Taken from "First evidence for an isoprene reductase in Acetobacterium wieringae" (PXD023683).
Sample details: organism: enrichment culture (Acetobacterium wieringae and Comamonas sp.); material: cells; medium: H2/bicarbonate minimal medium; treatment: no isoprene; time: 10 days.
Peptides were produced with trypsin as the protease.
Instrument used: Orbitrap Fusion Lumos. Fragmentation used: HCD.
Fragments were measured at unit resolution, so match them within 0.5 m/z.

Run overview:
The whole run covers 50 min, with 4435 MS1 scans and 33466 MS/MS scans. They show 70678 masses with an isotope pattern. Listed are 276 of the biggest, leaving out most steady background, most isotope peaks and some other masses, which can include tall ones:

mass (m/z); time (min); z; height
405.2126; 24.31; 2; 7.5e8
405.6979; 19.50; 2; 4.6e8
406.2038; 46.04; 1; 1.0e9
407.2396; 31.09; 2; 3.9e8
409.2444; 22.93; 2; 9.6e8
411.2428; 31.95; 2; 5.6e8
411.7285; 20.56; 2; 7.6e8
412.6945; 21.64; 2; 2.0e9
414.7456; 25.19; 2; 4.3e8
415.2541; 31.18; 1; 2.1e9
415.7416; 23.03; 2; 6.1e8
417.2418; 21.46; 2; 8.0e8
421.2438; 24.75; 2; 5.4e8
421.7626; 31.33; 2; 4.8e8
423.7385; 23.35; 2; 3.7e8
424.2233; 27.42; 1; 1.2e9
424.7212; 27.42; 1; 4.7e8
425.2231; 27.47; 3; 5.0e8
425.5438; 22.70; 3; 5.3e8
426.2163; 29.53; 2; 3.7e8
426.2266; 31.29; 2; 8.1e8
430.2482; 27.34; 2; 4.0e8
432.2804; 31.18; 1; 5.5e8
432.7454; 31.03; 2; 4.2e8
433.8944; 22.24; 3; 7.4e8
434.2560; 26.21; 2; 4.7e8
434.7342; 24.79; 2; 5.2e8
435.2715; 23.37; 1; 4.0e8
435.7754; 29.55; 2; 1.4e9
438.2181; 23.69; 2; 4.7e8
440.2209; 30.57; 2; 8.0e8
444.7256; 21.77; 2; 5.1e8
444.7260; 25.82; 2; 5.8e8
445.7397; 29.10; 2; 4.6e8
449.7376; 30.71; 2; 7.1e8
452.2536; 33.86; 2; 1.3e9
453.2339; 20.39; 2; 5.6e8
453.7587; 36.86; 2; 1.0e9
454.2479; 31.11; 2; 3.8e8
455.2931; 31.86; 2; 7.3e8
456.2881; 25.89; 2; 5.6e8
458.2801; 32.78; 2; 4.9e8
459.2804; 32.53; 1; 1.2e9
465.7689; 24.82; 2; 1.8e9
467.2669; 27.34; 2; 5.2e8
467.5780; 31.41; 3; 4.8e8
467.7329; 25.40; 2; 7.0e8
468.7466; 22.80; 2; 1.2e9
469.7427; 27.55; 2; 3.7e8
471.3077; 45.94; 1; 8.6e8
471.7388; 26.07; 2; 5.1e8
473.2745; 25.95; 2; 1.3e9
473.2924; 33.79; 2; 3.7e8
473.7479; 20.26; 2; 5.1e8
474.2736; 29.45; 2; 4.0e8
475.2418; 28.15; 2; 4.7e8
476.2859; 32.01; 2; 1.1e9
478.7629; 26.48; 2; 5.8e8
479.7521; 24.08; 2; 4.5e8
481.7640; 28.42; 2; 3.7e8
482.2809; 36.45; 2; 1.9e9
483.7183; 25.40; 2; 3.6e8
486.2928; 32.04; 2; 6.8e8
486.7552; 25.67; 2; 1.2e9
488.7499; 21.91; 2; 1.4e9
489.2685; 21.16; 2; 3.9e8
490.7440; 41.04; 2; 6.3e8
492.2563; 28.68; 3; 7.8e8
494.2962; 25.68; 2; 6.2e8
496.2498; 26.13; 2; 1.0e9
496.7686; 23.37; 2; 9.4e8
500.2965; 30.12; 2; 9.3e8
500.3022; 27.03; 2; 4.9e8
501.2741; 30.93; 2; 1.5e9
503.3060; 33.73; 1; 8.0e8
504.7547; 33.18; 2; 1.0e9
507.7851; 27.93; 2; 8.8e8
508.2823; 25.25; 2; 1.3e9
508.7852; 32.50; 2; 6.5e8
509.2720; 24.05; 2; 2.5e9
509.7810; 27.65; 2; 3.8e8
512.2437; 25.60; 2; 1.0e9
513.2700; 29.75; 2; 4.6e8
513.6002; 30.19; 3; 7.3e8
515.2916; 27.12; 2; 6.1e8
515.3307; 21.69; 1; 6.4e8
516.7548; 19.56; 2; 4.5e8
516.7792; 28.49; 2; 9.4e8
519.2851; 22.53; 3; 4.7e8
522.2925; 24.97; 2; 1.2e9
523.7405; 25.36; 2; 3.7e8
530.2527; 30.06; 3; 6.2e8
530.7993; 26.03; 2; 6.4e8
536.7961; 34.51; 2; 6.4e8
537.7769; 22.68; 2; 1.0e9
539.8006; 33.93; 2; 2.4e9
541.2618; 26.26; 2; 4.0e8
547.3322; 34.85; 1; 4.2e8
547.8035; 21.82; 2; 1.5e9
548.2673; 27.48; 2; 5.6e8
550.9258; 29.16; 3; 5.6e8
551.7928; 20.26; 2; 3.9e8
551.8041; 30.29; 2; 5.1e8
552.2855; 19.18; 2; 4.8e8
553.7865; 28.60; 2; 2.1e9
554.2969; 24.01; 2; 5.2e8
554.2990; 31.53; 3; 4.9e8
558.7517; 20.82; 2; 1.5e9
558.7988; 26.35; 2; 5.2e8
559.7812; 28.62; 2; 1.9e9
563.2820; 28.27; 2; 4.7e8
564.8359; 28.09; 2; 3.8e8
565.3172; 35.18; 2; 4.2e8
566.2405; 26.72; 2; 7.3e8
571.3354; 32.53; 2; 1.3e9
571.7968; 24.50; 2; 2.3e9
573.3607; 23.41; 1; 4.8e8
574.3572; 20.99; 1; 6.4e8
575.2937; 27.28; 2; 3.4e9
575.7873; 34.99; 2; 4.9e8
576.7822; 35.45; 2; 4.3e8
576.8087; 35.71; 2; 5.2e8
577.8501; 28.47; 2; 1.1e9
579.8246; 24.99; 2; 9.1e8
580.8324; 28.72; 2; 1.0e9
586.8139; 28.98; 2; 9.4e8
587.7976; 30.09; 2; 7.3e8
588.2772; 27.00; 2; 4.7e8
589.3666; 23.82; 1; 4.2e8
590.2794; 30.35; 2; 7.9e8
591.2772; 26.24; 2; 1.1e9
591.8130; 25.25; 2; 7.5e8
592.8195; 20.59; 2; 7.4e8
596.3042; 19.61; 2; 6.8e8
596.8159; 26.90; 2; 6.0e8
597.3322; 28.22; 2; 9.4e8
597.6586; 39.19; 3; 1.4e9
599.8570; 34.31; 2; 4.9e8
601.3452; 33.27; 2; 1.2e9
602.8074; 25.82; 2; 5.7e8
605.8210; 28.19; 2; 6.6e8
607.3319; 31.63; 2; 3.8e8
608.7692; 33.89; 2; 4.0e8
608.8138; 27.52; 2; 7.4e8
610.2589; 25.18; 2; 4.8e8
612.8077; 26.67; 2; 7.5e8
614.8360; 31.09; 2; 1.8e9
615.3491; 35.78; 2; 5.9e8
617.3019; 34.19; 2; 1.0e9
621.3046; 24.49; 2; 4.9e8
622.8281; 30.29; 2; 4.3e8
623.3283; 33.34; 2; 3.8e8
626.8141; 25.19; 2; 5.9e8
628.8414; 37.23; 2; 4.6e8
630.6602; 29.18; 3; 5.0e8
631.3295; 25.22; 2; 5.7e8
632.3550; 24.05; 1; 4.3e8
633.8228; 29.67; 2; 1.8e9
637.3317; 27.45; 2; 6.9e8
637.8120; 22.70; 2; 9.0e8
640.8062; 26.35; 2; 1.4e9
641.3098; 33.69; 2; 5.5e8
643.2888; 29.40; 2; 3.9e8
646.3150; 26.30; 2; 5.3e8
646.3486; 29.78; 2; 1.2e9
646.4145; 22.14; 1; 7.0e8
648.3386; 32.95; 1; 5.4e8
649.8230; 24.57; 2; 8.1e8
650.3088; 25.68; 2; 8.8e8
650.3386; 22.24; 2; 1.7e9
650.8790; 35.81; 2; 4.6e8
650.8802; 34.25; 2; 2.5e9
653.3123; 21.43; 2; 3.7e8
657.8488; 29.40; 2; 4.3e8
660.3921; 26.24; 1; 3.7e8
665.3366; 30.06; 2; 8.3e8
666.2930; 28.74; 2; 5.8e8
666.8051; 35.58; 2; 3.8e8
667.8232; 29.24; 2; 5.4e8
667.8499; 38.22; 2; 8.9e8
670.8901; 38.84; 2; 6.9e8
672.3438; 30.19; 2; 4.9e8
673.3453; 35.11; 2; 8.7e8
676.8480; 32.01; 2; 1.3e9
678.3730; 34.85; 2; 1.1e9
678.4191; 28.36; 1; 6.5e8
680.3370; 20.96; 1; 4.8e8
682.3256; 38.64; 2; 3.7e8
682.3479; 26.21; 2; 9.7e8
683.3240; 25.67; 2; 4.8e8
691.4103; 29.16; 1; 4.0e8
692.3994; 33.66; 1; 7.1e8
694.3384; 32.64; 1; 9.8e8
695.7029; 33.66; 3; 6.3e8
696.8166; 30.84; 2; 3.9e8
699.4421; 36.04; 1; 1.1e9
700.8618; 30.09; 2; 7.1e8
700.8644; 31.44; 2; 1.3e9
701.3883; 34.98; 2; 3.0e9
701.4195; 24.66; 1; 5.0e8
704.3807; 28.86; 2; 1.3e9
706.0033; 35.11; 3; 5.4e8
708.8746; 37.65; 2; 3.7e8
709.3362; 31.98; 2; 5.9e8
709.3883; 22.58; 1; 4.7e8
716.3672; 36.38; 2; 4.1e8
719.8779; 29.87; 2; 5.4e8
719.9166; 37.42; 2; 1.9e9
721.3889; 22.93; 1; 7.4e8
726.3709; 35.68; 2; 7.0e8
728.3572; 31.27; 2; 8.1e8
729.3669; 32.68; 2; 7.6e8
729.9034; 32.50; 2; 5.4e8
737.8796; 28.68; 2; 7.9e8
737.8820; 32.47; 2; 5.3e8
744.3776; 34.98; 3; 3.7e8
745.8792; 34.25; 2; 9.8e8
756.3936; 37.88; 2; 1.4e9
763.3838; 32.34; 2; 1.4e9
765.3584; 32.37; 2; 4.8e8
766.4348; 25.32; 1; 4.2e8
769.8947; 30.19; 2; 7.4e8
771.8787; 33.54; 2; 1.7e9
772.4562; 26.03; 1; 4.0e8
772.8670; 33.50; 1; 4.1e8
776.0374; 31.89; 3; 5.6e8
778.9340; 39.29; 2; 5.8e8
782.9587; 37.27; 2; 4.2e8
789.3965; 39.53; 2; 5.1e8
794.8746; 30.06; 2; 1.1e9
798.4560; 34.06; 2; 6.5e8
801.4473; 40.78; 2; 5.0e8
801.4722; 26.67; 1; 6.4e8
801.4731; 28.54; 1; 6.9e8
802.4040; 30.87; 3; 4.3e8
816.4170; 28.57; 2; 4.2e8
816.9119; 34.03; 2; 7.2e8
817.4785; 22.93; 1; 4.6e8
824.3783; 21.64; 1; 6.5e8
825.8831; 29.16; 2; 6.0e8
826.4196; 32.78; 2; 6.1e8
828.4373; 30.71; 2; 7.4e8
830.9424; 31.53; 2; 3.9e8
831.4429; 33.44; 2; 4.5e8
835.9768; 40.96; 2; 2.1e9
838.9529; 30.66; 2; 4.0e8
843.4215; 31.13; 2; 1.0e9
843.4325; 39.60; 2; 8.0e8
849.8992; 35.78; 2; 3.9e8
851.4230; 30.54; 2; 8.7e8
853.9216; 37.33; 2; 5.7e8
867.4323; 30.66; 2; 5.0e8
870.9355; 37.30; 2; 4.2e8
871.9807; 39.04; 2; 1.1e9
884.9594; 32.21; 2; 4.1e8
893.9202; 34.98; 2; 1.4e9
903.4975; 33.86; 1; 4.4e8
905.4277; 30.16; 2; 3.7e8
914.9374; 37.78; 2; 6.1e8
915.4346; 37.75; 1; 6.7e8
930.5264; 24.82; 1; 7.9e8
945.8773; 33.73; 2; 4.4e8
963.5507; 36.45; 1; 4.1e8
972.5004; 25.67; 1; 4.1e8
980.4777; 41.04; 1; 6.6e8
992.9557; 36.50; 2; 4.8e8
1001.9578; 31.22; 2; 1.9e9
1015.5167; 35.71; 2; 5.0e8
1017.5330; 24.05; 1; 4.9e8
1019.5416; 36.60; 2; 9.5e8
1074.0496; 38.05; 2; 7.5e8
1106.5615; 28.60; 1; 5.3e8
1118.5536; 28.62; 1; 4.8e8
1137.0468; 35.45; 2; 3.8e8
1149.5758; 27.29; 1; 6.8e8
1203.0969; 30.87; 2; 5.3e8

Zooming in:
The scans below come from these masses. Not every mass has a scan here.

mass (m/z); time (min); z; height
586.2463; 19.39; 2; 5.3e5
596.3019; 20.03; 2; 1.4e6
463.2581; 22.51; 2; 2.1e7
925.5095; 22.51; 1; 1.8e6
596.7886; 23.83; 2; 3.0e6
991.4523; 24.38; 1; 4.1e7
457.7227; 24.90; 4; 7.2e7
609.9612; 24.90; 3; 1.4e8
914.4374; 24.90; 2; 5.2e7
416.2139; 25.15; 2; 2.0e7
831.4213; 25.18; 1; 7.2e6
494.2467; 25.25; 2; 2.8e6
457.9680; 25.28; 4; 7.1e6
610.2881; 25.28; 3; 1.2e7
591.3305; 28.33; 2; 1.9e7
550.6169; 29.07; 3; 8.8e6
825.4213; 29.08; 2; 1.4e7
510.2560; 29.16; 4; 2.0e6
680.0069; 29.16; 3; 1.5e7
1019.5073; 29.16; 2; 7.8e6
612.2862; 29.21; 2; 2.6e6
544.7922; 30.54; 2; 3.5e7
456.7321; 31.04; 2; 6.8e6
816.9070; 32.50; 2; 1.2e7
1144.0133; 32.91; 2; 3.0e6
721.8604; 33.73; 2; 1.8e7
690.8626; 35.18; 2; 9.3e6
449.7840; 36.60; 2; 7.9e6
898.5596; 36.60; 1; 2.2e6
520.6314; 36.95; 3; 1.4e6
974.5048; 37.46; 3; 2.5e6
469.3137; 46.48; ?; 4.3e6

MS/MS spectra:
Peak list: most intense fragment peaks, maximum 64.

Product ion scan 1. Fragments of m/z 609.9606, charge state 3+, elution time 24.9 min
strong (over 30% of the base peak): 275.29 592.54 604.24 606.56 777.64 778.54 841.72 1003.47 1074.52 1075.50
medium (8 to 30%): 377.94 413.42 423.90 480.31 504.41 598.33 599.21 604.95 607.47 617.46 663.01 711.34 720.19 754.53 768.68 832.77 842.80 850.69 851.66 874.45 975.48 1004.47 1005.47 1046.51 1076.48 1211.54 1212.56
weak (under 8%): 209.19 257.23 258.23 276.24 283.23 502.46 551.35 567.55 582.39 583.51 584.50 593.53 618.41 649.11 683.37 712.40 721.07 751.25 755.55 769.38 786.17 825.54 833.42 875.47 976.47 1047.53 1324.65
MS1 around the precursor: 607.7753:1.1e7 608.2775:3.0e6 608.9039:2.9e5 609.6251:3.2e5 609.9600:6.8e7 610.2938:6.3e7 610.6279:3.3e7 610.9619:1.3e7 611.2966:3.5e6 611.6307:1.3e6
Peptide matches:
1. YFRDEYEAHINDKK | almost certain, 99%
Identified fragments: b12++ at 777.64; b8+ at 1074.52; b9++ at 606.56; b7+ at 1003.47; b8+ isotope at 1075.50; y2+ at 275.29; p-H2O+++ at 604.24; b13++ at 841.72; b7+ isotope at 1004.47; b11++ at 720.19; y5+ at 617.46; b5+ at 711.34; b10++ at 663.01; b6+ at 874.45; y6++ at 377.94; y7++ at 413.42; b9+ at 1211.54; y6+ at 754.53; y4+ at 504.41; b11+++ at 480.31; b12-H2O++ at 768.68; b9+ isotope at 1212.56; y7+ at 825.54; y5+ isotope at 618.41; b5+ isotope at 712.40; b4+ at 582.39; b6+ isotope at 875.47; y2-H2O+ at 257.23; y6+ isotope at 755.55; b7++ at 502.46; a2+ at 283.23; b10+ at 1324.65; a5+ at 683.37

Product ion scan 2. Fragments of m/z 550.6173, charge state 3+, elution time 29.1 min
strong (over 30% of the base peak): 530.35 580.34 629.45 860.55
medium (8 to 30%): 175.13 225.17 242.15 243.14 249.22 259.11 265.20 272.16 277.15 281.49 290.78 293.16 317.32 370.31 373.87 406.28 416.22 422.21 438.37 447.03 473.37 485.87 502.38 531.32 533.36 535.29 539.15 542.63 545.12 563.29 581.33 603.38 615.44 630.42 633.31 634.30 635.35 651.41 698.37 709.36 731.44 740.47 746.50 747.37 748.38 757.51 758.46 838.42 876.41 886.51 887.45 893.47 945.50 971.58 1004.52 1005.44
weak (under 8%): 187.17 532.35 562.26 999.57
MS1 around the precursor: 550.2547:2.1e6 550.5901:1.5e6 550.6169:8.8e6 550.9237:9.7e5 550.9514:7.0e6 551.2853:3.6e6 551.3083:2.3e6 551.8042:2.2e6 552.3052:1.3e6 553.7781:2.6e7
Peptide matches:
1. QNAEHAIEQVGGQLR | almost certain, 99%
Identified fragments: y5+ at 530.35; y6+ at 629.45; b5+ at 580.34; y8+ at 886.51; b6-NH3+ at 634.30; y5+ isotope at 531.32; y7+ at 757.51; y3+ at 416.22; y4+ at 473.37; b5-NH3+ at 563.29; y8+ isotope at 887.45; b5++ at 290.78; b5+ isotope at 581.33; b2-H2O+ at 225.17; b8+ at 893.47; y6+ isotope at 630.42; b6-NH3+ isotope at 635.35; b7-H2O++ at 373.87; b6-H2O+ at 633.31; b6+ at 651.41; y7+ isotope at 758.46; y1+ at 175.13; b5-H2O+ at 562.26; y9+ at 999.57

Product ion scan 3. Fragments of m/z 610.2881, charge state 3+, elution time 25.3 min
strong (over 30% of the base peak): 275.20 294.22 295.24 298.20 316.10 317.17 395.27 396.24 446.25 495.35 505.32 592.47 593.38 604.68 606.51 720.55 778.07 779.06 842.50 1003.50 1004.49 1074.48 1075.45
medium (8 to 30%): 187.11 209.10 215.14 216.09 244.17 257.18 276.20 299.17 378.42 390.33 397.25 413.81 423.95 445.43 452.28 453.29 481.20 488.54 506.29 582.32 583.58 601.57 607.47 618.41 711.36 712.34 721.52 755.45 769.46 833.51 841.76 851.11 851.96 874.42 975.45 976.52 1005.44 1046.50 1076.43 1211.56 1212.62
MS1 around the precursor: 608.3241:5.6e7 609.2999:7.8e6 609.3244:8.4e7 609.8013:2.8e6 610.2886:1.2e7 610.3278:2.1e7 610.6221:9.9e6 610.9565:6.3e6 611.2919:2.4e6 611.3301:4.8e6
Relative to scan 1, the neutral mass is about 0.98 Da heavier. The peaks in common include that scan's b8+, b9+, b9++, b11++, b12++, y2+, y6++ and y7++.
Peptide matches:
1. YFRDEYEAHIN(deam)DKK | almost certain, 98%
Identified fragments: b12++ at 778.07; b8+ at 1074.48; b9++ at 606.51; b8+ isotope at 1075.45; b7+ at 1003.50; y2+ at 275.20; b11++ at 720.55; p-H2O+++ at 604.68; b7+ isotope at 1004.49; y4+ at 505.32; y6++ at 378.42; b6+ at 874.42; b5+ at 711.36; y5+ at 618.41; b9+ at 1211.56; y7++ at 413.81; b5+ isotope at 712.34; y2-H2O+ at 257.18; b9+ isotope at 1212.62; b4+ at 582.32; y6+ at 755.45; y3+ at 390.33; y4+ isotope at 506.29

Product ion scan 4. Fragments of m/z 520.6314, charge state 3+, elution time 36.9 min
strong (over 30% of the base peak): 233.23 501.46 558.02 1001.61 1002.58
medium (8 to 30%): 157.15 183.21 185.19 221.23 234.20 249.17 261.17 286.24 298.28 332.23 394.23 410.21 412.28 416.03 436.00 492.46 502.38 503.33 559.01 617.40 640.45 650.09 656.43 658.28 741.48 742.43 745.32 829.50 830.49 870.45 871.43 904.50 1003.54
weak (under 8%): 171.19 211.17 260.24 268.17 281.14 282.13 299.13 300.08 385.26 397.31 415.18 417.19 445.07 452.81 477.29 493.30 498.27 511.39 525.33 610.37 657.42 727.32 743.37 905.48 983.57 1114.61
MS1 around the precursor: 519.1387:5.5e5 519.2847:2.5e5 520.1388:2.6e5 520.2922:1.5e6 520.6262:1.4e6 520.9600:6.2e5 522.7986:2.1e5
Peptide matches:
1. FLALLPYTDQHKI with an M+1 precursor | highly likely, 90%
Identified fragments: y8++ at 501.46; y8+ at 1001.61; a2+ at 233.23; y8+ isotope at 1002.58; y9++ at 558.02; b2+ at 261.17; y6+ at 741.48; y8-H2O++ at 492.46; y7+ at 904.50; y10+++ or b7++ at 410.21; y11++ at 650.09; b3+ at 332.23; y5+ at 640.45; y2+ at 260.24; y9+ at 1114.61; y3+ at 397.31; y7+ isotope at 905.48; y8-H2O+ at 983.57; y4+ at 525.33; y7++ at 452.81

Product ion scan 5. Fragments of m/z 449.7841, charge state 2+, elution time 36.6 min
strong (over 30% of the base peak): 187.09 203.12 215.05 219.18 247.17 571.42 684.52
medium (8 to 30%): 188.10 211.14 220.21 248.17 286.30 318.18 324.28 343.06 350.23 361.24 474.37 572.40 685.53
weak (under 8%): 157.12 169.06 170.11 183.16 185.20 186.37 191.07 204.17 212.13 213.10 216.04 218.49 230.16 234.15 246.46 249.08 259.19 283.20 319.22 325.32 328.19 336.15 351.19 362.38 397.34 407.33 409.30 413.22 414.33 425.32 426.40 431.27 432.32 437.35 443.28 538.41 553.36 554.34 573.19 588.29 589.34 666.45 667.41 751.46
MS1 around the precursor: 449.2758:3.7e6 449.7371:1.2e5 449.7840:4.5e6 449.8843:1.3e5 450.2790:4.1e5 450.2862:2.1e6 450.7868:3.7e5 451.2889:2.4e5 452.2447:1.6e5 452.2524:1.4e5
Peptide matches:
1. DVLPLLTK | almost certain, 99%
Identified fragments: a2+ at 187.09; y5+ at 571.42; y6+ at 684.52; b2+ at 215.05; y5+ isotope at 572.40; y6+ isotope at 685.53; y2+ at 248.17; y3+ at 361.24; y5++ at 286.30; y6++ at 343.06; y4+ at 474.37; b4+ at 425.32; y6-H2O+ at 666.45; y5-H2O+ at 553.36; y3+ isotope at 362.38; b4-H2O+ at 407.33; b5+ at 538.41; b3+ at 328.19; b4+ isotope at 426.40; y2-H2O+ at 230.16

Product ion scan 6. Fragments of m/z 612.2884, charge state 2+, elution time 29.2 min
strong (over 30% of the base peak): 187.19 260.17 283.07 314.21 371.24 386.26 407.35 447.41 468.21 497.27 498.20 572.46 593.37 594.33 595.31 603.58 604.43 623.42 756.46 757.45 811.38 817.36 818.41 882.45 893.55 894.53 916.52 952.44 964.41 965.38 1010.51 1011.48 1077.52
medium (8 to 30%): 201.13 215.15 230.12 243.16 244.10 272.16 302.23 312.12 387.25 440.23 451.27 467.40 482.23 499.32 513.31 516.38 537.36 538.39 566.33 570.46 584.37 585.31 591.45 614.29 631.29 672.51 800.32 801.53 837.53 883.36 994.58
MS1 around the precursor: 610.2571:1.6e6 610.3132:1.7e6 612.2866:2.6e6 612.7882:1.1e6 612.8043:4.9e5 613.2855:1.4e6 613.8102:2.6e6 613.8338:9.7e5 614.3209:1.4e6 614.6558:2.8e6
Peptide matches:
1. DNTHYGEFLK | almost certain, 99%
Identified fragments: p-H2O++ at 603.58; y6+ at 756.46; b7+ at 817.36; b8+ at 964.41; y7++ at 447.41; b4+ at 468.21; y6+ isotope at 757.45; y5+ at 593.37; y7+ at 893.55; y3+ at 407.35; b9+ at 1077.52; b7+ isotope at 818.41; b8+ isotope at 965.38; y2+ at 260.17; b2+ at 230.12; a4+ at 440.23; b7-NH3+ at 800.32; y2-NH3+ at 243.16; b5+ at 631.29; y8+ at 994.58; b5-NH3+ at 614.29; b4-NH3+ at 451.27

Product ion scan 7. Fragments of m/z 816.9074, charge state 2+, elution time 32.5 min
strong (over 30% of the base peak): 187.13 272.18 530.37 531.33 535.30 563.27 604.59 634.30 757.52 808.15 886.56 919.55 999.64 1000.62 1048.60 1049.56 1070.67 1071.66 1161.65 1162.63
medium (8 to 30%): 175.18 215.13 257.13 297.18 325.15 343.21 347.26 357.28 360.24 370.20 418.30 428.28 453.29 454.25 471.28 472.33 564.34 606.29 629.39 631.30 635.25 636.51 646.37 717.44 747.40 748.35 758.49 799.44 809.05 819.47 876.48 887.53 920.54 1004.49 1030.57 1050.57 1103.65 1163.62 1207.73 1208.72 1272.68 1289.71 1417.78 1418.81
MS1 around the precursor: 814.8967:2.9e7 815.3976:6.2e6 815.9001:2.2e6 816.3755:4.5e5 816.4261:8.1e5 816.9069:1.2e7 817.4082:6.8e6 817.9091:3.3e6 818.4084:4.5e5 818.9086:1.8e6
Against scan 2, the neutral mass is about 17.03 Da lighter. Recurring here: scan 2's y1+, y5+, y6+, y7+, y8+ and y9+. Moved by the same mass: scan 2's b5+ to 563.27, b6+ to 634.30, b8+ to 876.48.
Peptide matches:
1. (pyro)-QNAEHAIEQVGGQLR | almost certain, 99%
Identified fragments: y10+ at 1070.67; y9+ at 999.64; y8+ at 886.56; b5+ at 563.27; b6+ at 634.30; y11++ at 604.59; y7+ at 757.52; y10+ isotope at 1071.66; a5+ at 535.30; y9+ isotope at 1000.62; y5+ at 530.37; p-H2O++ at 808.15; b7+ at 747.40; y8+ isotope at 887.53; y6+ at 629.39; y11+ at 1207.73; b8+ at 876.48; b6+ isotope at 635.25; b9+ at 1004.49; b5+ isotope at 564.34; a6+ at 606.29; y7+ isotope at 758.49; b3+ at 297.18; y11+ isotope at 1208.72; b10+ at 1103.65; b7+ isotope at 748.35; y1+ at 175.18

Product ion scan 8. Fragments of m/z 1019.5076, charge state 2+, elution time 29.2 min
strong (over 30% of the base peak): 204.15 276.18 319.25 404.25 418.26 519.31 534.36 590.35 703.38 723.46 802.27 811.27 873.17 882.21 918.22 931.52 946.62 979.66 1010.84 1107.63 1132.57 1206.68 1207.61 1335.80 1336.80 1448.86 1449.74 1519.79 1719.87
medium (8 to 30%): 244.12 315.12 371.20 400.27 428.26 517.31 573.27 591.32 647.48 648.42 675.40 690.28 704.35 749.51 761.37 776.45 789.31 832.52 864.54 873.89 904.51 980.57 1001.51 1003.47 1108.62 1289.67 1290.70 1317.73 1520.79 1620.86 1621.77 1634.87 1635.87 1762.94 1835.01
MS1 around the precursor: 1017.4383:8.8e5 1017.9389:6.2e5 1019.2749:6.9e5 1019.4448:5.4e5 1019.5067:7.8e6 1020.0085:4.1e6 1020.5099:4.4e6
Peptide matches:
1. FKQDAIEVKDDTMVVDGK | almost certain, 99%
Identified fragments: y4+ at 418.26; y10+ at 1107.63; y12+ at 1335.80; p-H2O++ at 1010.84; y3+ at 319.25; y9+ at 979.66; y16++ at 882.21; y2+ at 204.15; y11+ at 1206.68; b8+ at 931.52; b5+ at 590.35; b6+ at 703.38; y12+ isotope at 1336.80; b2+ at 276.18; b16++ at 918.22; b3+ at 404.25; b15+ at 1719.87; y11+ isotope at 1207.61; y14+ at 1519.79; b4+ at 519.31; y13+ at 1448.86; y13+ isotope at 1449.74; b7+ at 832.52; y4-H2O+ at 400.27; y15+ at 1634.87; y14+ isotope at 1520.79; b13++ at 761.37; y10+ isotope at 1108.62; b14+ at 1620.86; y5+ at 517.31; y15+ isotope at 1635.87; y12-H2O+ at 1317.73; b16+ at 1835.01; y7+ at 749.51; a6+ at 675.40; y8+ at 864.54; y9+ isotope at 980.57; y6+ at 648.42; b11+ at 1289.67; b14+ isotope at 1621.77; b6+ isotope at 704.35; b11+ isotope at 1290.70; y16+ at 1762.94; b5+ isotope at 591.32; b5-NH3+ at 573.27

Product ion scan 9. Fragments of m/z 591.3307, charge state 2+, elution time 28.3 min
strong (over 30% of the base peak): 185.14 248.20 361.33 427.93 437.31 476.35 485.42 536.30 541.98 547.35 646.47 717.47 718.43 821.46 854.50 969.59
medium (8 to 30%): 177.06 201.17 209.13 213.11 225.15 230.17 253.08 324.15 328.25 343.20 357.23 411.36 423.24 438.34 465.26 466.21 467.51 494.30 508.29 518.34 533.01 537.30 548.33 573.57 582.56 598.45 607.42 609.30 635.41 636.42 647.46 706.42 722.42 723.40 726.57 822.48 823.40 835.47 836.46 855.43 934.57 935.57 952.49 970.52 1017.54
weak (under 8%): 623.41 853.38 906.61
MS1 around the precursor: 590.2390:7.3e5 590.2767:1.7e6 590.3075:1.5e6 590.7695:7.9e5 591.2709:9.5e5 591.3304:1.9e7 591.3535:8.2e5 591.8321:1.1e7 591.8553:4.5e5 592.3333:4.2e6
Peptide matches:
1. VLDHAVADLTK | almost certain, 99%
Identified fragments: y8++ at 427.93; y7+ at 717.47; b8+ at 821.46; y9++ at 485.42; y9+ at 969.59; y10++ at 541.98; b5+ at 536.30; y6+ at 646.47; a2+ at 185.14; y2+ at 248.20; y8+ at 854.50; y3+ at 361.33; y7+ isotope at 718.43; y5+ at 547.35; y4+ at 476.35; a4+ at 437.31; b6+ at 635.41; b8+ isotope at 822.48; b9+ at 934.57; y9+ isotope at 970.52; b4+ at 465.26; p-H2O++ at 582.56; y9-NH3+ at 952.49; b2+ at 213.11; y8+ isotope at 855.43; b7+ at 706.42; a6+ at 607.42; b9+ isotope at 935.57; y2-H2O+ at 230.17; y6+ isotope at 647.46; b5+ isotope at 537.30; b6+ isotope at 636.42; b5-H2O+ at 518.34; b3+ at 328.25; b4+ isotope at 466.21; b10-H2O+ at 1017.54; y5+ isotope at 548.33; a9+ at 906.61

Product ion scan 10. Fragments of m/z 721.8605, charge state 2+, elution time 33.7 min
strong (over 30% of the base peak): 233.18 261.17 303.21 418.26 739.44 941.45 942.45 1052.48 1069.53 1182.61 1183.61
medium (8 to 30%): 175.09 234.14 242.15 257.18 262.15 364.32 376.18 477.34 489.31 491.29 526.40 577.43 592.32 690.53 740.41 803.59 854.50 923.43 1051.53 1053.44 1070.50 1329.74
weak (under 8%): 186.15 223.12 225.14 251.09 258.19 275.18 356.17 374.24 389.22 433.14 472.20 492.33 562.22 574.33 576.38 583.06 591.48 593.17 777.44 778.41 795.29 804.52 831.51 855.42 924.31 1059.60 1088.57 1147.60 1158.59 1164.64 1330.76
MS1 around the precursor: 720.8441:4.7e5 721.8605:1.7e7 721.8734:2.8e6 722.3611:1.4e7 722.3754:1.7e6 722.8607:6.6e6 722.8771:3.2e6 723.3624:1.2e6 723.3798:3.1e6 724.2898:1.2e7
Peptide matches:
1. IFLQSDFTDTQK | almost certain, 99%
Identified fragments: y8+ at 941.45; a2+ at 233.18; b2+ at 261.17; y10+ at 1182.61; y9+ at 1069.53; y9-NH3+ at 1052.48; y8+ isotope at 942.45; y6+ at 739.44; y10+ isotope at 1183.61; y7+ at 854.50; y5+ at 592.32; y9+ isotope at 1070.50; y3+ at 376.18; y9-H2O+ at 1051.53; y9-H2O++ at 526.40; y9-NH3+ isotope at 1053.44; y4+ at 491.29; y11+ at 1329.74; y2-H2O+ at 257.18; y8-H2O+ at 923.43; y6+ isotope at 740.41; y11+ isotope at 1330.76; y10-H2O+ at 1164.64; b3+ at 374.24; y7+ isotope at 855.42; y5+ isotope at 593.17; y5-H2O+ at 574.33; b3-H2O+ at 356.17; y8-H2O+ isotope at 924.31; y2+ at 275.18

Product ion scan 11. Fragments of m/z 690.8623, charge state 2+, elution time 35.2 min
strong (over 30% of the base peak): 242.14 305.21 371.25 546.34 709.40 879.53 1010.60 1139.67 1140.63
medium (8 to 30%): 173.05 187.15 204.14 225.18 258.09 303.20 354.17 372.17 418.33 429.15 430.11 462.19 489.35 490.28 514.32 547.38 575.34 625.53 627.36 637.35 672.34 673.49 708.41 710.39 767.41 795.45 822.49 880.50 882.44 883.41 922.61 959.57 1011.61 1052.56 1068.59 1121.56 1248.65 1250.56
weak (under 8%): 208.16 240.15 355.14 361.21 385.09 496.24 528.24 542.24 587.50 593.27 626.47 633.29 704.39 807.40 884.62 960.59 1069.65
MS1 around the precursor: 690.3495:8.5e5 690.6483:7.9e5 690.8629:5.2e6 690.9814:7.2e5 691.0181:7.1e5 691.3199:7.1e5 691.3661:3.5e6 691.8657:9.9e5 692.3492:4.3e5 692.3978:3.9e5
Peptide matches:
1. LQEMGLYGAITGK | almost certain, 99%
Identified fragments: y11+ at 1139.67; y9+ at 879.53; b2+ at 242.14; y10+ at 1010.60; y7+ at 709.40; y11+ isotope at 1140.63; y3+ at 305.21; b3+ at 371.25; y6+ at 546.34; y12-H2O++ at 625.53; y9+ isotope at 880.50; y7+ isotope at 710.39; y10+ isotope at 1011.61; y11-H2O+ at 1121.56; y4+ at 418.33; b2-NH3+ at 225.18; y8+ at 822.49; y6+ isotope at 547.38; y5+ at 489.35; b3-NH3+ at 354.17; b3+ isotope at 372.17; y2-NH3+ at 187.15; b6+ at 672.34; y2+ at 204.14; a7+ at 807.40; y6-H2O+ at 528.24; b5-NH3+ at 542.24

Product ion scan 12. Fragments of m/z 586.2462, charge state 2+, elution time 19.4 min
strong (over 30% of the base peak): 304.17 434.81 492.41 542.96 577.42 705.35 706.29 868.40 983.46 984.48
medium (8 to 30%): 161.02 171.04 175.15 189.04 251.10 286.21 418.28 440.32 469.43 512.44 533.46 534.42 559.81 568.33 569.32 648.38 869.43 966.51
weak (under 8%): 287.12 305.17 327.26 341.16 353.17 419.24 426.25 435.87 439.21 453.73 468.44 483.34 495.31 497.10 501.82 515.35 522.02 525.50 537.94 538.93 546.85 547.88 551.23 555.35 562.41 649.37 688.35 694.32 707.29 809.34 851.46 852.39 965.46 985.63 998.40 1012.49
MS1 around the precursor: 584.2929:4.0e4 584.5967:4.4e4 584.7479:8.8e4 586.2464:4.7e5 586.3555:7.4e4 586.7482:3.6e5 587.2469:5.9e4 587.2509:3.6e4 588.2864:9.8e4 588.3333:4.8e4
Peptide matches:
1. STDYGDDKDR | almost certain, 99%
Identified fragments: y6+ at 705.35; y8+ at 983.46; y8++ at 492.41; y7+ at 868.40; y7++ at 434.81; y6+ isotope at 706.29; y8+ isotope at 984.48; b3+ at 304.17; y9++ at 542.96; p-H2O++ at 577.42; b3-H2O+ at 286.21; y7+ isotope at 869.43; b2+ at 189.04; a2+ at 161.02; b2-H2O+ at 171.04; y3+ at 418.28; y5+ at 648.38; y1+ at 175.15; y8-NH3+ at 966.51; y6++ at 353.17; y6-NH3+ at 688.35; y8-H2O+ at 965.46; a4+ at 439.21; y5+ isotope at 649.37; y3+ isotope at 419.24; y4-H2O+ at 515.35; y7-NH3+ at 851.46

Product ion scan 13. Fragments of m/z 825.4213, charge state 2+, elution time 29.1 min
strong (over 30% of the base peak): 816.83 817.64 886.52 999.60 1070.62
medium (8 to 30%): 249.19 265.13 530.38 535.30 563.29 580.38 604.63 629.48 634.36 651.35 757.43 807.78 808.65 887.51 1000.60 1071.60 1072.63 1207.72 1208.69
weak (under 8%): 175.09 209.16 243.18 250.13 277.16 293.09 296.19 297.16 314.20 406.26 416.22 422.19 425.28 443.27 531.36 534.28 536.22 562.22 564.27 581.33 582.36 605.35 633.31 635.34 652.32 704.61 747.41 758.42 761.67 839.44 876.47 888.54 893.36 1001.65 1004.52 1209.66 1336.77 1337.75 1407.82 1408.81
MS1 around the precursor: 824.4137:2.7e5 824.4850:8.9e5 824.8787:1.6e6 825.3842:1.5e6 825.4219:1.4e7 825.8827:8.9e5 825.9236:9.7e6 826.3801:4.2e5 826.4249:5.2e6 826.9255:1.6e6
Same neutral mass as scan 2, at another charge and at about the same time. The peaks in common include that scan's b8+, y1+, y3+, y5+, y6+, y7+, y8+ and y9+.
Peptide matches:
1. QNAEHAIEQVGGQLR | almost certain, 99%
Identified fragments: p-H2O++ at 816.83; y10+ at 1070.62; y9+ at 999.60; y8+ at 886.52; y10+ isotope at 1071.60; y11+ at 1207.72; y9+ isotope at 1000.60; b5-NH3+ at 563.29; y11++ at 604.63; y5+ at 530.38; y11+ isotope at 1208.69; y7+ at 757.43; b6-NH3+ at 634.36; y8+ isotope at 887.51; b5+ at 580.38; b6+ at 651.35; y6+ at 629.48; y12+ at 1336.77; b4-H2O+ at 425.28; b7-NH3+ at 747.41; b8-NH3+ at 876.47; y7+ isotope at 758.42; b3+ at 314.20; y13++ at 704.61; y13+ at 1407.82; b5-H2O+ at 562.22; b5-NH3+ isotope at 564.27; y12+ isotope at 1337.75; b6-H2O+ at 633.31; b2+ at 243.18; b9-NH3+ at 1004.52; b3-NH3+ at 297.16; y1+ at 175.09; y14++ at 761.67; b3-H2O+ at 296.19; y3+ at 416.22; b5+ isotope at 581.33; b6+ isotope at 652.32; y13+ isotope at 1408.81; y5+ isotope at 531.36; b8+ at 893.36; b6-NH3+ isotope at 635.34; b4+ at 443.27

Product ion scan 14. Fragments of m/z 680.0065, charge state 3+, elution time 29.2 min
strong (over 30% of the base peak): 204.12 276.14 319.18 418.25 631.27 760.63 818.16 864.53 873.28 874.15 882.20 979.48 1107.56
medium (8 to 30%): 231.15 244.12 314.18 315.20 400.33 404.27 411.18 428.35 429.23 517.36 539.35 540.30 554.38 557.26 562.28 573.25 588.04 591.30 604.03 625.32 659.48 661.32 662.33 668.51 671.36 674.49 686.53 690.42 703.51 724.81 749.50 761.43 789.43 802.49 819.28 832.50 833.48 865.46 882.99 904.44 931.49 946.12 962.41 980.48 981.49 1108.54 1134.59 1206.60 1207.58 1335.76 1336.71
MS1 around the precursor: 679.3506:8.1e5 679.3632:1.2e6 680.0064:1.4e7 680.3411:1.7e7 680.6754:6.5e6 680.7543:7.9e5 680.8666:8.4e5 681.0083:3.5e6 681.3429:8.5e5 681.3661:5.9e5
The same neutral mass as scan 8, in a different charge state and at about the same time. The peaks in common include that scan's y5+, y7+, y8+, y9+, y10+, y11+, y12+ and y16++.
Peptide matches:
1. FKQDAIEVKDDTMVVDGK | highly likely, 90%
Identified fragments: y16++ at 882.20; y9+ at 979.48; y17+++ or b17+++ at 631.27; y2+ at 204.12; y15++ at 818.16; y4+ at 418.25; y10+ at 1107.56; b2+ at 276.14; y3+ at 319.18; y14++ at 760.63; y8+ at 864.53; y9+ isotope at 980.48; y12+ at 1335.76; y10++ at 554.38; y11++ at 604.03; y5+ at 517.36; b6+ at 703.51; b3+ at 404.27; y11+ at 1206.60; y10+ isotope at 1108.54; y7+ at 749.50; b7+ at 832.50; b8+ at 931.49; y12++ at 668.51; y12-H2O++ at 659.48; y13++ at 724.81; y11+ isotope at 1207.58; y17++ at 946.12; a5+ at 562.28; y8+ isotope at 865.46; y12+ isotope at 1336.71; y9-NH3+ at 962.41; b10++ at 588.04; b5-NH3+ at 573.25

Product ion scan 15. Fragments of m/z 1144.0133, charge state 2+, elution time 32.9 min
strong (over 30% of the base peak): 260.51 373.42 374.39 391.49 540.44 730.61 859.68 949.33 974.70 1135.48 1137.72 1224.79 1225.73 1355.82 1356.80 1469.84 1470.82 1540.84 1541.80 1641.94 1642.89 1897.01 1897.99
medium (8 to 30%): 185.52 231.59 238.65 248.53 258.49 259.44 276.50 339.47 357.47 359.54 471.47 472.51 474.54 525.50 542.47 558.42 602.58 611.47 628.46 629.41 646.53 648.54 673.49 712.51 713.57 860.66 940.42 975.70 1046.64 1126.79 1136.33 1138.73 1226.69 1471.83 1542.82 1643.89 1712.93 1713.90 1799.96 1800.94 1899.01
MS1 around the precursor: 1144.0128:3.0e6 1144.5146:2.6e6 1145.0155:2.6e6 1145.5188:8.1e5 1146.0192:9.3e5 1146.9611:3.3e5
Peptide matches:
1. QFDPSATANMSYDEQQDVLK | almost certain, 99%
Identified fragments: y10+ at 1224.79; y12+ at 1469.84; y13+ at 1540.84; y14+ at 1641.94; p-H2O++ at 1135.48; y14+ isotope at 1642.89; y17+ isotope at 1897.99; y10+ isotope at 1225.73; y12+ isotope at 1470.82; y13+ isotope at 1541.80; b3-H2O+ at 373.42; y17++ at 949.33; y11+ at 1355.82; y17+ at 1897.01; y9+ at 1137.72; y8+ at 974.70; y7+ at 859.68; y6+ at 730.61; y11+ isotope at 1356.80; y2+ at 260.51; b3+ at 391.49; y5+ at 602.58; b2-NH3+ at 259.44; y9+ isotope at 1138.73; y4+ at 474.54; y6-H2O+ at 712.51; y15+ at 1712.93; y15+ isotope at 1713.90; b5-NH3+ at 558.42; y8+ isotope at 975.70; b4-NH3+ at 471.47; y7+ isotope at 860.66; y3+ at 359.54; b2+ at 276.50; b10-NH3+ at 1046.64; y16+ at 1799.96; y16+ isotope at 1800.94; b6+ at 646.53; b6-H2O+ at 628.46

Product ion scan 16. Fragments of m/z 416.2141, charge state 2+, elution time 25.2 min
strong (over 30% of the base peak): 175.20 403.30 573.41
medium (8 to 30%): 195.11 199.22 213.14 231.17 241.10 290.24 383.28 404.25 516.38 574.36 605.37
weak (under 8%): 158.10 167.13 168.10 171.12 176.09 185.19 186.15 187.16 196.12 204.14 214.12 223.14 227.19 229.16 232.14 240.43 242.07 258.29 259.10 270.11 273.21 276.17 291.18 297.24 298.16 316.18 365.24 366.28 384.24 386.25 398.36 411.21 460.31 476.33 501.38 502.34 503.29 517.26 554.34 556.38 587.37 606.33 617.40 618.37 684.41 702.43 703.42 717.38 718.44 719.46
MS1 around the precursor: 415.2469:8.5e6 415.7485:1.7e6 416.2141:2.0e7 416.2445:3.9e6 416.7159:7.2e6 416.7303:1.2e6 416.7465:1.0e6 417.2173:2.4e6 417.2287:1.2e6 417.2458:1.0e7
Peptide matches:
1. EEGIIDR | highly likely, 95%
Identified fragments: y3+ at 403.30; y5+ at 573.41; y1+ at 175.20; y2+ at 290.24; y5+ isotope at 574.36; y3+ isotope at 404.25; b2-H2O+ at 241.10; a2+ at 231.17; y4+ at 516.38; y6+ at 702.43; y2-NH3+ at 273.21; b3-H2O+ at 298.16; y3-NH3+ at 386.25; b2+ at 259.10; y6-H2O+ at 684.41; y6+ isotope at 703.42; b3+ at 316.18; y5-NH3+ at 556.38; y4+ isotope at 517.26; b4-H2O+ at 411.21

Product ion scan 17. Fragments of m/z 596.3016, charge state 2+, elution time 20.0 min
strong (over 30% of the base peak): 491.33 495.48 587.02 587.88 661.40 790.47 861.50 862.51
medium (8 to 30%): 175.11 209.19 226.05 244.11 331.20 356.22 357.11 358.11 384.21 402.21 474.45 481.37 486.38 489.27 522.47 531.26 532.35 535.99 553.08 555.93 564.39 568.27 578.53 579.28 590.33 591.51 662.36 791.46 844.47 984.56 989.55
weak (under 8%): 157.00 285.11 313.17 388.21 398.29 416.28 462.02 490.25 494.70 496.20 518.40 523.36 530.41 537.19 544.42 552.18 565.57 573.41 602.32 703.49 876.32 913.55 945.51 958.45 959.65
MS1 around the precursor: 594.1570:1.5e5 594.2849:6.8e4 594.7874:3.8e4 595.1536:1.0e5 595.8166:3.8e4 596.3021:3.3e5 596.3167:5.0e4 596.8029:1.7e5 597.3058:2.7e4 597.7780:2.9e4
Peptide matches:
1. SDKAEATTAAAR | almost certain, 99%
Identified fragments: y9+ at 861.50; y8+ at 790.47; y7+ at 661.40; y10++ at 495.48; p-H2O++ at 587.02; y9+ isotope at 862.51; y8+ isotope at 791.46; b4+ at 402.21; b5+ at 531.26; y6+ at 590.33; b4-H2O+ at 384.21; y5+ at 489.27; y7+ isotope at 662.36; b3+ at 331.20; y9-NH3+ at 844.47; y1+ or a2+ at 175.11; y10+ at 989.55; y11++ at 553.08; y6+ isotope at 591.51; b5+ isotope at 532.35; b3-H2O+ at 313.17; y4+ at 388.21; y6-NH3+ at 573.41; b6+ at 602.32

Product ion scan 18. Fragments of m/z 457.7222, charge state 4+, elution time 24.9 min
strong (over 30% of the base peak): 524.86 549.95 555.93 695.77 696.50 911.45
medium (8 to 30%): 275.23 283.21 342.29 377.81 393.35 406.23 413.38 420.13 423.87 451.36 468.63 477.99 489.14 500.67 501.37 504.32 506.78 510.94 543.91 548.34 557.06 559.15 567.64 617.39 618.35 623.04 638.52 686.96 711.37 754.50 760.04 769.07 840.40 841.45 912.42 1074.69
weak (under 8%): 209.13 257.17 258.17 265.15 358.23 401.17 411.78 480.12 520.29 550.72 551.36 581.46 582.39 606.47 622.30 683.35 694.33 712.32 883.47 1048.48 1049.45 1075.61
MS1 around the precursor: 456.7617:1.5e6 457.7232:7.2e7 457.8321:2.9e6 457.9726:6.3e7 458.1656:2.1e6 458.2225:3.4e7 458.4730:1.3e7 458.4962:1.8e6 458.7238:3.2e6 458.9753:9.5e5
Same neutral mass as scan 1, at another charge and at about the same time. Recurring here: scan 1's b5+, b9++, y2+, y4+, y5+, y6+, y6++ and y7++.
Peptide matches:
1. YFRDEYEAHINDKK | almost certain, 99%
Identified fragments: y13+++ at 555.93; y2+ at 275.23; y5+ at 617.39; y4+ at 504.32; y12+++ at 506.78; y6++ at 377.81; b5+ at 711.37; a2+ at 283.21; y7++ at 413.38; y6+ at 754.50; y8++ at 477.99; y5+ isotope at 618.35; b4+ at 582.39; b9++ at 606.47; b5+ isotope at 712.32; b5-NH3+ at 694.33; a5+ at 683.35; y2-H2O+ at 257.17

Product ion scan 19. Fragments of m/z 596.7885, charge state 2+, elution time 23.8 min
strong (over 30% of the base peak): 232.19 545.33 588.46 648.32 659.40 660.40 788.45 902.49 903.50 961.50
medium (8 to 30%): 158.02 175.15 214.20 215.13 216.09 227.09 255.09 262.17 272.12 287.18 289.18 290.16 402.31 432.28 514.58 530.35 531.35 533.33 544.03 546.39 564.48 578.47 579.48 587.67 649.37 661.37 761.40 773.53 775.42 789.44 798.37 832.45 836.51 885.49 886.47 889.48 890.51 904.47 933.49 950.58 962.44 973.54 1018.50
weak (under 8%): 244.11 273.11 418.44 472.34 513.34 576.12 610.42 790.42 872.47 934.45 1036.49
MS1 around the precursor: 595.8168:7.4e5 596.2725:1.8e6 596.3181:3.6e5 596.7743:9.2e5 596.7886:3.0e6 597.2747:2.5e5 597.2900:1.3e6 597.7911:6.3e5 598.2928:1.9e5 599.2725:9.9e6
Peptide matches:
1. FRNDDLAEGR | almost certain, 99%
Identified fragments: b5+ at 648.32; y5+ at 545.33; y6+ at 660.40; y2+ at 232.19; b8+ at 961.50; y8+ at 889.48; y1+ at 175.15; b4+ at 533.33; b8+ isotope at 962.44; b7+ at 832.45; b5+ isotope at 649.37; b2-NH3+ at 287.18; y5+ isotope at 546.39; a8+ at 933.49; y6+ isotope at 661.37; y8+ isotope at 890.51; y2-H2O+ at 214.20; y4+ at 432.28; b9+ at 1018.50; b6+ at 761.40; y7+ at 775.42; y8-NH3+ at 872.47; b3+ at 418.44; b8-H2O++ at 472.34

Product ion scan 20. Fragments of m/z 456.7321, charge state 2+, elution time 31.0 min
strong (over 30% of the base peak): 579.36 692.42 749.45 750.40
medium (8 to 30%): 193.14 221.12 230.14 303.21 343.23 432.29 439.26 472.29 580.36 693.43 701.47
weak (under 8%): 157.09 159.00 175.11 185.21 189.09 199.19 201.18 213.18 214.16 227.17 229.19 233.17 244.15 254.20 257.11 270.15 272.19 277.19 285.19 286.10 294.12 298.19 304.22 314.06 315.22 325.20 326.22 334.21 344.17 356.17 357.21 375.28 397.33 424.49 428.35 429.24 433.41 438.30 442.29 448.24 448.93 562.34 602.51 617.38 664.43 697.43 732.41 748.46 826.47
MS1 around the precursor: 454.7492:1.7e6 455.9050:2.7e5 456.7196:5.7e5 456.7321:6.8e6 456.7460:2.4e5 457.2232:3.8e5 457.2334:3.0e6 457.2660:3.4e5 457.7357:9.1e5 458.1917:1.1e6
Peptide matches:
1. YGLFEQR | almost certain, 99%
Identified fragments: y6+ at 749.45; y4+ at 579.36; y6+ isotope at 750.40; y5+ at 692.42; b2+ at 221.12; y3+ at 432.29; y4+ isotope at 580.36; y2+ at 303.21; y5+ isotope at 693.43; a2+ at 193.14; y1+ at 175.11; y3+ isotope at 433.41; y2-H2O+ at 285.19; b3+ at 334.21; y4-NH3+ at 562.34; y6-NH3+ at 732.41

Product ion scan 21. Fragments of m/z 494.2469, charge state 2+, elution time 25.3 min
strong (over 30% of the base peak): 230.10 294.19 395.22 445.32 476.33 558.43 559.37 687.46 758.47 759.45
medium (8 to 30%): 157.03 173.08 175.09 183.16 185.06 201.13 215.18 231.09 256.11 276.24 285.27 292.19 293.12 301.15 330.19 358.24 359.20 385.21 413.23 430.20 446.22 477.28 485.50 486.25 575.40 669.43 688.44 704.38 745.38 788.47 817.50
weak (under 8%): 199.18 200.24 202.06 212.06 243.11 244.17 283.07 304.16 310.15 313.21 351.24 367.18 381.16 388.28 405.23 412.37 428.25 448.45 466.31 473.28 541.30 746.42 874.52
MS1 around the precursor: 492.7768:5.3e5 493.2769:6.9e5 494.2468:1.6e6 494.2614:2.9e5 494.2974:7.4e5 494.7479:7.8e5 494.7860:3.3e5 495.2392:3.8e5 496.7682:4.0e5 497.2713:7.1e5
Peptide matches:
1. N(deam)NAEIGNVR | about even, 50%
2. NN(deam)AEIGNVR | about even, 50%
Identified fragments for the leading candidate: y5+ at 558.43; y4+ at 445.32; y7+ at 758.47; y6+ at 687.46; b2+ at 230.10; y5+ isotope at 559.37; y7+ isotope at 759.45; y6+ isotope at 688.44; y4+ isotope at 446.22; b3+ at 301.15; y1+ at 175.09; b4-NH3+ at 413.23; b4+ at 430.20; p-H2O++ at 485.50; y6-H2O+ at 669.43; b3-H2O+ at 283.07; b2-H2O+ at 212.06; y4-NH3+ at 428.25; y3+ at 388.28; y5-NH3+ at 541.30

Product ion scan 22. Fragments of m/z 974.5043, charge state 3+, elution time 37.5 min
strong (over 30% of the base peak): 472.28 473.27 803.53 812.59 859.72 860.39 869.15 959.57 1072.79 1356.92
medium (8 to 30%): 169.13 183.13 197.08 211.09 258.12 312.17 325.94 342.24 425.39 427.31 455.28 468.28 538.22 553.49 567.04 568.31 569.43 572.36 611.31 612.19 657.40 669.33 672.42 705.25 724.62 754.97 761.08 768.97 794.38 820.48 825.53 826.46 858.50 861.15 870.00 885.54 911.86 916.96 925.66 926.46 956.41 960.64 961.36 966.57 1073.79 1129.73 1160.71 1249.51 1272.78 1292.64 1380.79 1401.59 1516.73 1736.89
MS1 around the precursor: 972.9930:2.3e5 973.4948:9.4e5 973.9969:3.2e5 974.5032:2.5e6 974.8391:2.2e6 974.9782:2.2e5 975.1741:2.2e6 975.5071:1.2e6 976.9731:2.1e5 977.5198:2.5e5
Peptide matches:
1. IPVDGEILTGHSSVDESLLTGESLPVEK | almost certain, 99%
Identified fragments: y4+ at 472.28; y9+ at 959.57; y10+ at 1072.79; y4+ isotope at 473.27; b17++ at 869.15; y8+ at 858.50; y9+ isotope at 960.64; y10+ isotope at 1073.79; y6+ at 672.42; b15++ at 761.08; b16++ at 825.53; b6+ at 611.31; b2+ at 211.09; y24++ at 1249.51; y4-NH3+ at 455.28; b18++ at 925.66; y2-H2O+ at 258.12; a2+ at 183.13; y12+ at 1272.78; b4+ at 425.39; y14+ at 1516.73; b11++ at 567.04; b17+ at 1736.89

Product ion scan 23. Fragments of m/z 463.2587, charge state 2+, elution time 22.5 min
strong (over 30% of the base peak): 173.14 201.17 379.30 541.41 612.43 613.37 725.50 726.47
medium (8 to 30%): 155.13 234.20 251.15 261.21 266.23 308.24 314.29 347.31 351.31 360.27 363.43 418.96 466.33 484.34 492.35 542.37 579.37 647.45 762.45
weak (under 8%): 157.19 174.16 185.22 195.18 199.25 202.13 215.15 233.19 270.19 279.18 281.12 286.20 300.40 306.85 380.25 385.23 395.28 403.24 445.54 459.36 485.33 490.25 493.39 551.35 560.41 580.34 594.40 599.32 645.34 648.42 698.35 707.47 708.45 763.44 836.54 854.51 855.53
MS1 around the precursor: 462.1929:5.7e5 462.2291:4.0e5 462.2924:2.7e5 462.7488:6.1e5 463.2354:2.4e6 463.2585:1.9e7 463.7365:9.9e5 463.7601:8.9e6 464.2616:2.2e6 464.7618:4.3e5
Peptide matches:
1. AEIAGHISK | almost certain, 99%
Identified fragments: y6+ at 612.43; y7+ at 725.50; b2+ at 201.17; a2+ at 173.14; y5+ at 541.41; y7+ isotope at 726.47; y6+ isotope at 613.37; y8-H2O++ at 418.96; y7++ at 363.43; y2+ at 234.20; y5+ isotope at 542.37; y4+ at 484.34; b6+ at 579.37; y3+ at 347.31; b3+ at 314.29; y4-H2O+ at 466.33; y6-H2O+ at 594.40; y8+ at 854.51; y7-H2O+ at 707.47; a6+ at 551.35; b4+ at 385.23; b6+ isotope at 580.34; y8-H2O+ at 836.54; y4+ isotope at 485.33; y8+ isotope at 855.53; a3+ at 286.20

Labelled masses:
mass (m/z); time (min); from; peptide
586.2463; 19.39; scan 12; STDYGDDKDR
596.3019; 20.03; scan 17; SDKAEATTAAAR
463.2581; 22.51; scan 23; AEIAGHISK
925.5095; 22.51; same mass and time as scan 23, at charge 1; AEIAGHISK
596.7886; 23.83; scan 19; FRNDDLAEGR
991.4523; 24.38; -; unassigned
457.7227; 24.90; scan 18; YFRDEYEAHINDKK
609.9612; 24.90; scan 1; YFRDEYEAHINDKK
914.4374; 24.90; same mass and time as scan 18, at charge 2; YFRDEYEAHINDKK
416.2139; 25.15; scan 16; EEGIIDR
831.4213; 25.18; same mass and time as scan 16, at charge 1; EEGIIDR
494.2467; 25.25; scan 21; N(deam)NAEIGNVR (site uncertain)
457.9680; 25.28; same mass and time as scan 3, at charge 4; YFRDEYEAHIN(deam)DKK
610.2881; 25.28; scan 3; YFRDEYEAHIN(deam)DKK
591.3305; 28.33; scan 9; VLDHAVADLTK
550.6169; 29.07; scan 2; QNAEHAIEQVGGQLR
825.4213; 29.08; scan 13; QNAEHAIEQVGGQLR
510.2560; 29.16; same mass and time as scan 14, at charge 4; FKQDAIEVKDDTMVVDGK
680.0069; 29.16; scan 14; FKQDAIEVKDDTMVVDGK
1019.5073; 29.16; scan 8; FKQDAIEVKDDTMVVDGK
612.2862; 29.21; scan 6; DNTHYGEFLK
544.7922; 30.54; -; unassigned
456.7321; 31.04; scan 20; YGLFEQR
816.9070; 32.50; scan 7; (pyro)-QNAEHAIEQVGGQLR
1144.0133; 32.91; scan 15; QFDPSATANMSYDEQQDVLK
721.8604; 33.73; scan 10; IFLQSDFTDTQK
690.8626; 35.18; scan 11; LQEMGLYGAITGK
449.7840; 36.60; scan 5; DVLPLLTK
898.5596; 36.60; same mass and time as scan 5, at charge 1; DVLPLLTK
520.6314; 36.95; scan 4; FLALLPYTDQHKI with an M+1 precursor
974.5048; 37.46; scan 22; IPVDGEILTGHSSVDESLLTGESLPVEK
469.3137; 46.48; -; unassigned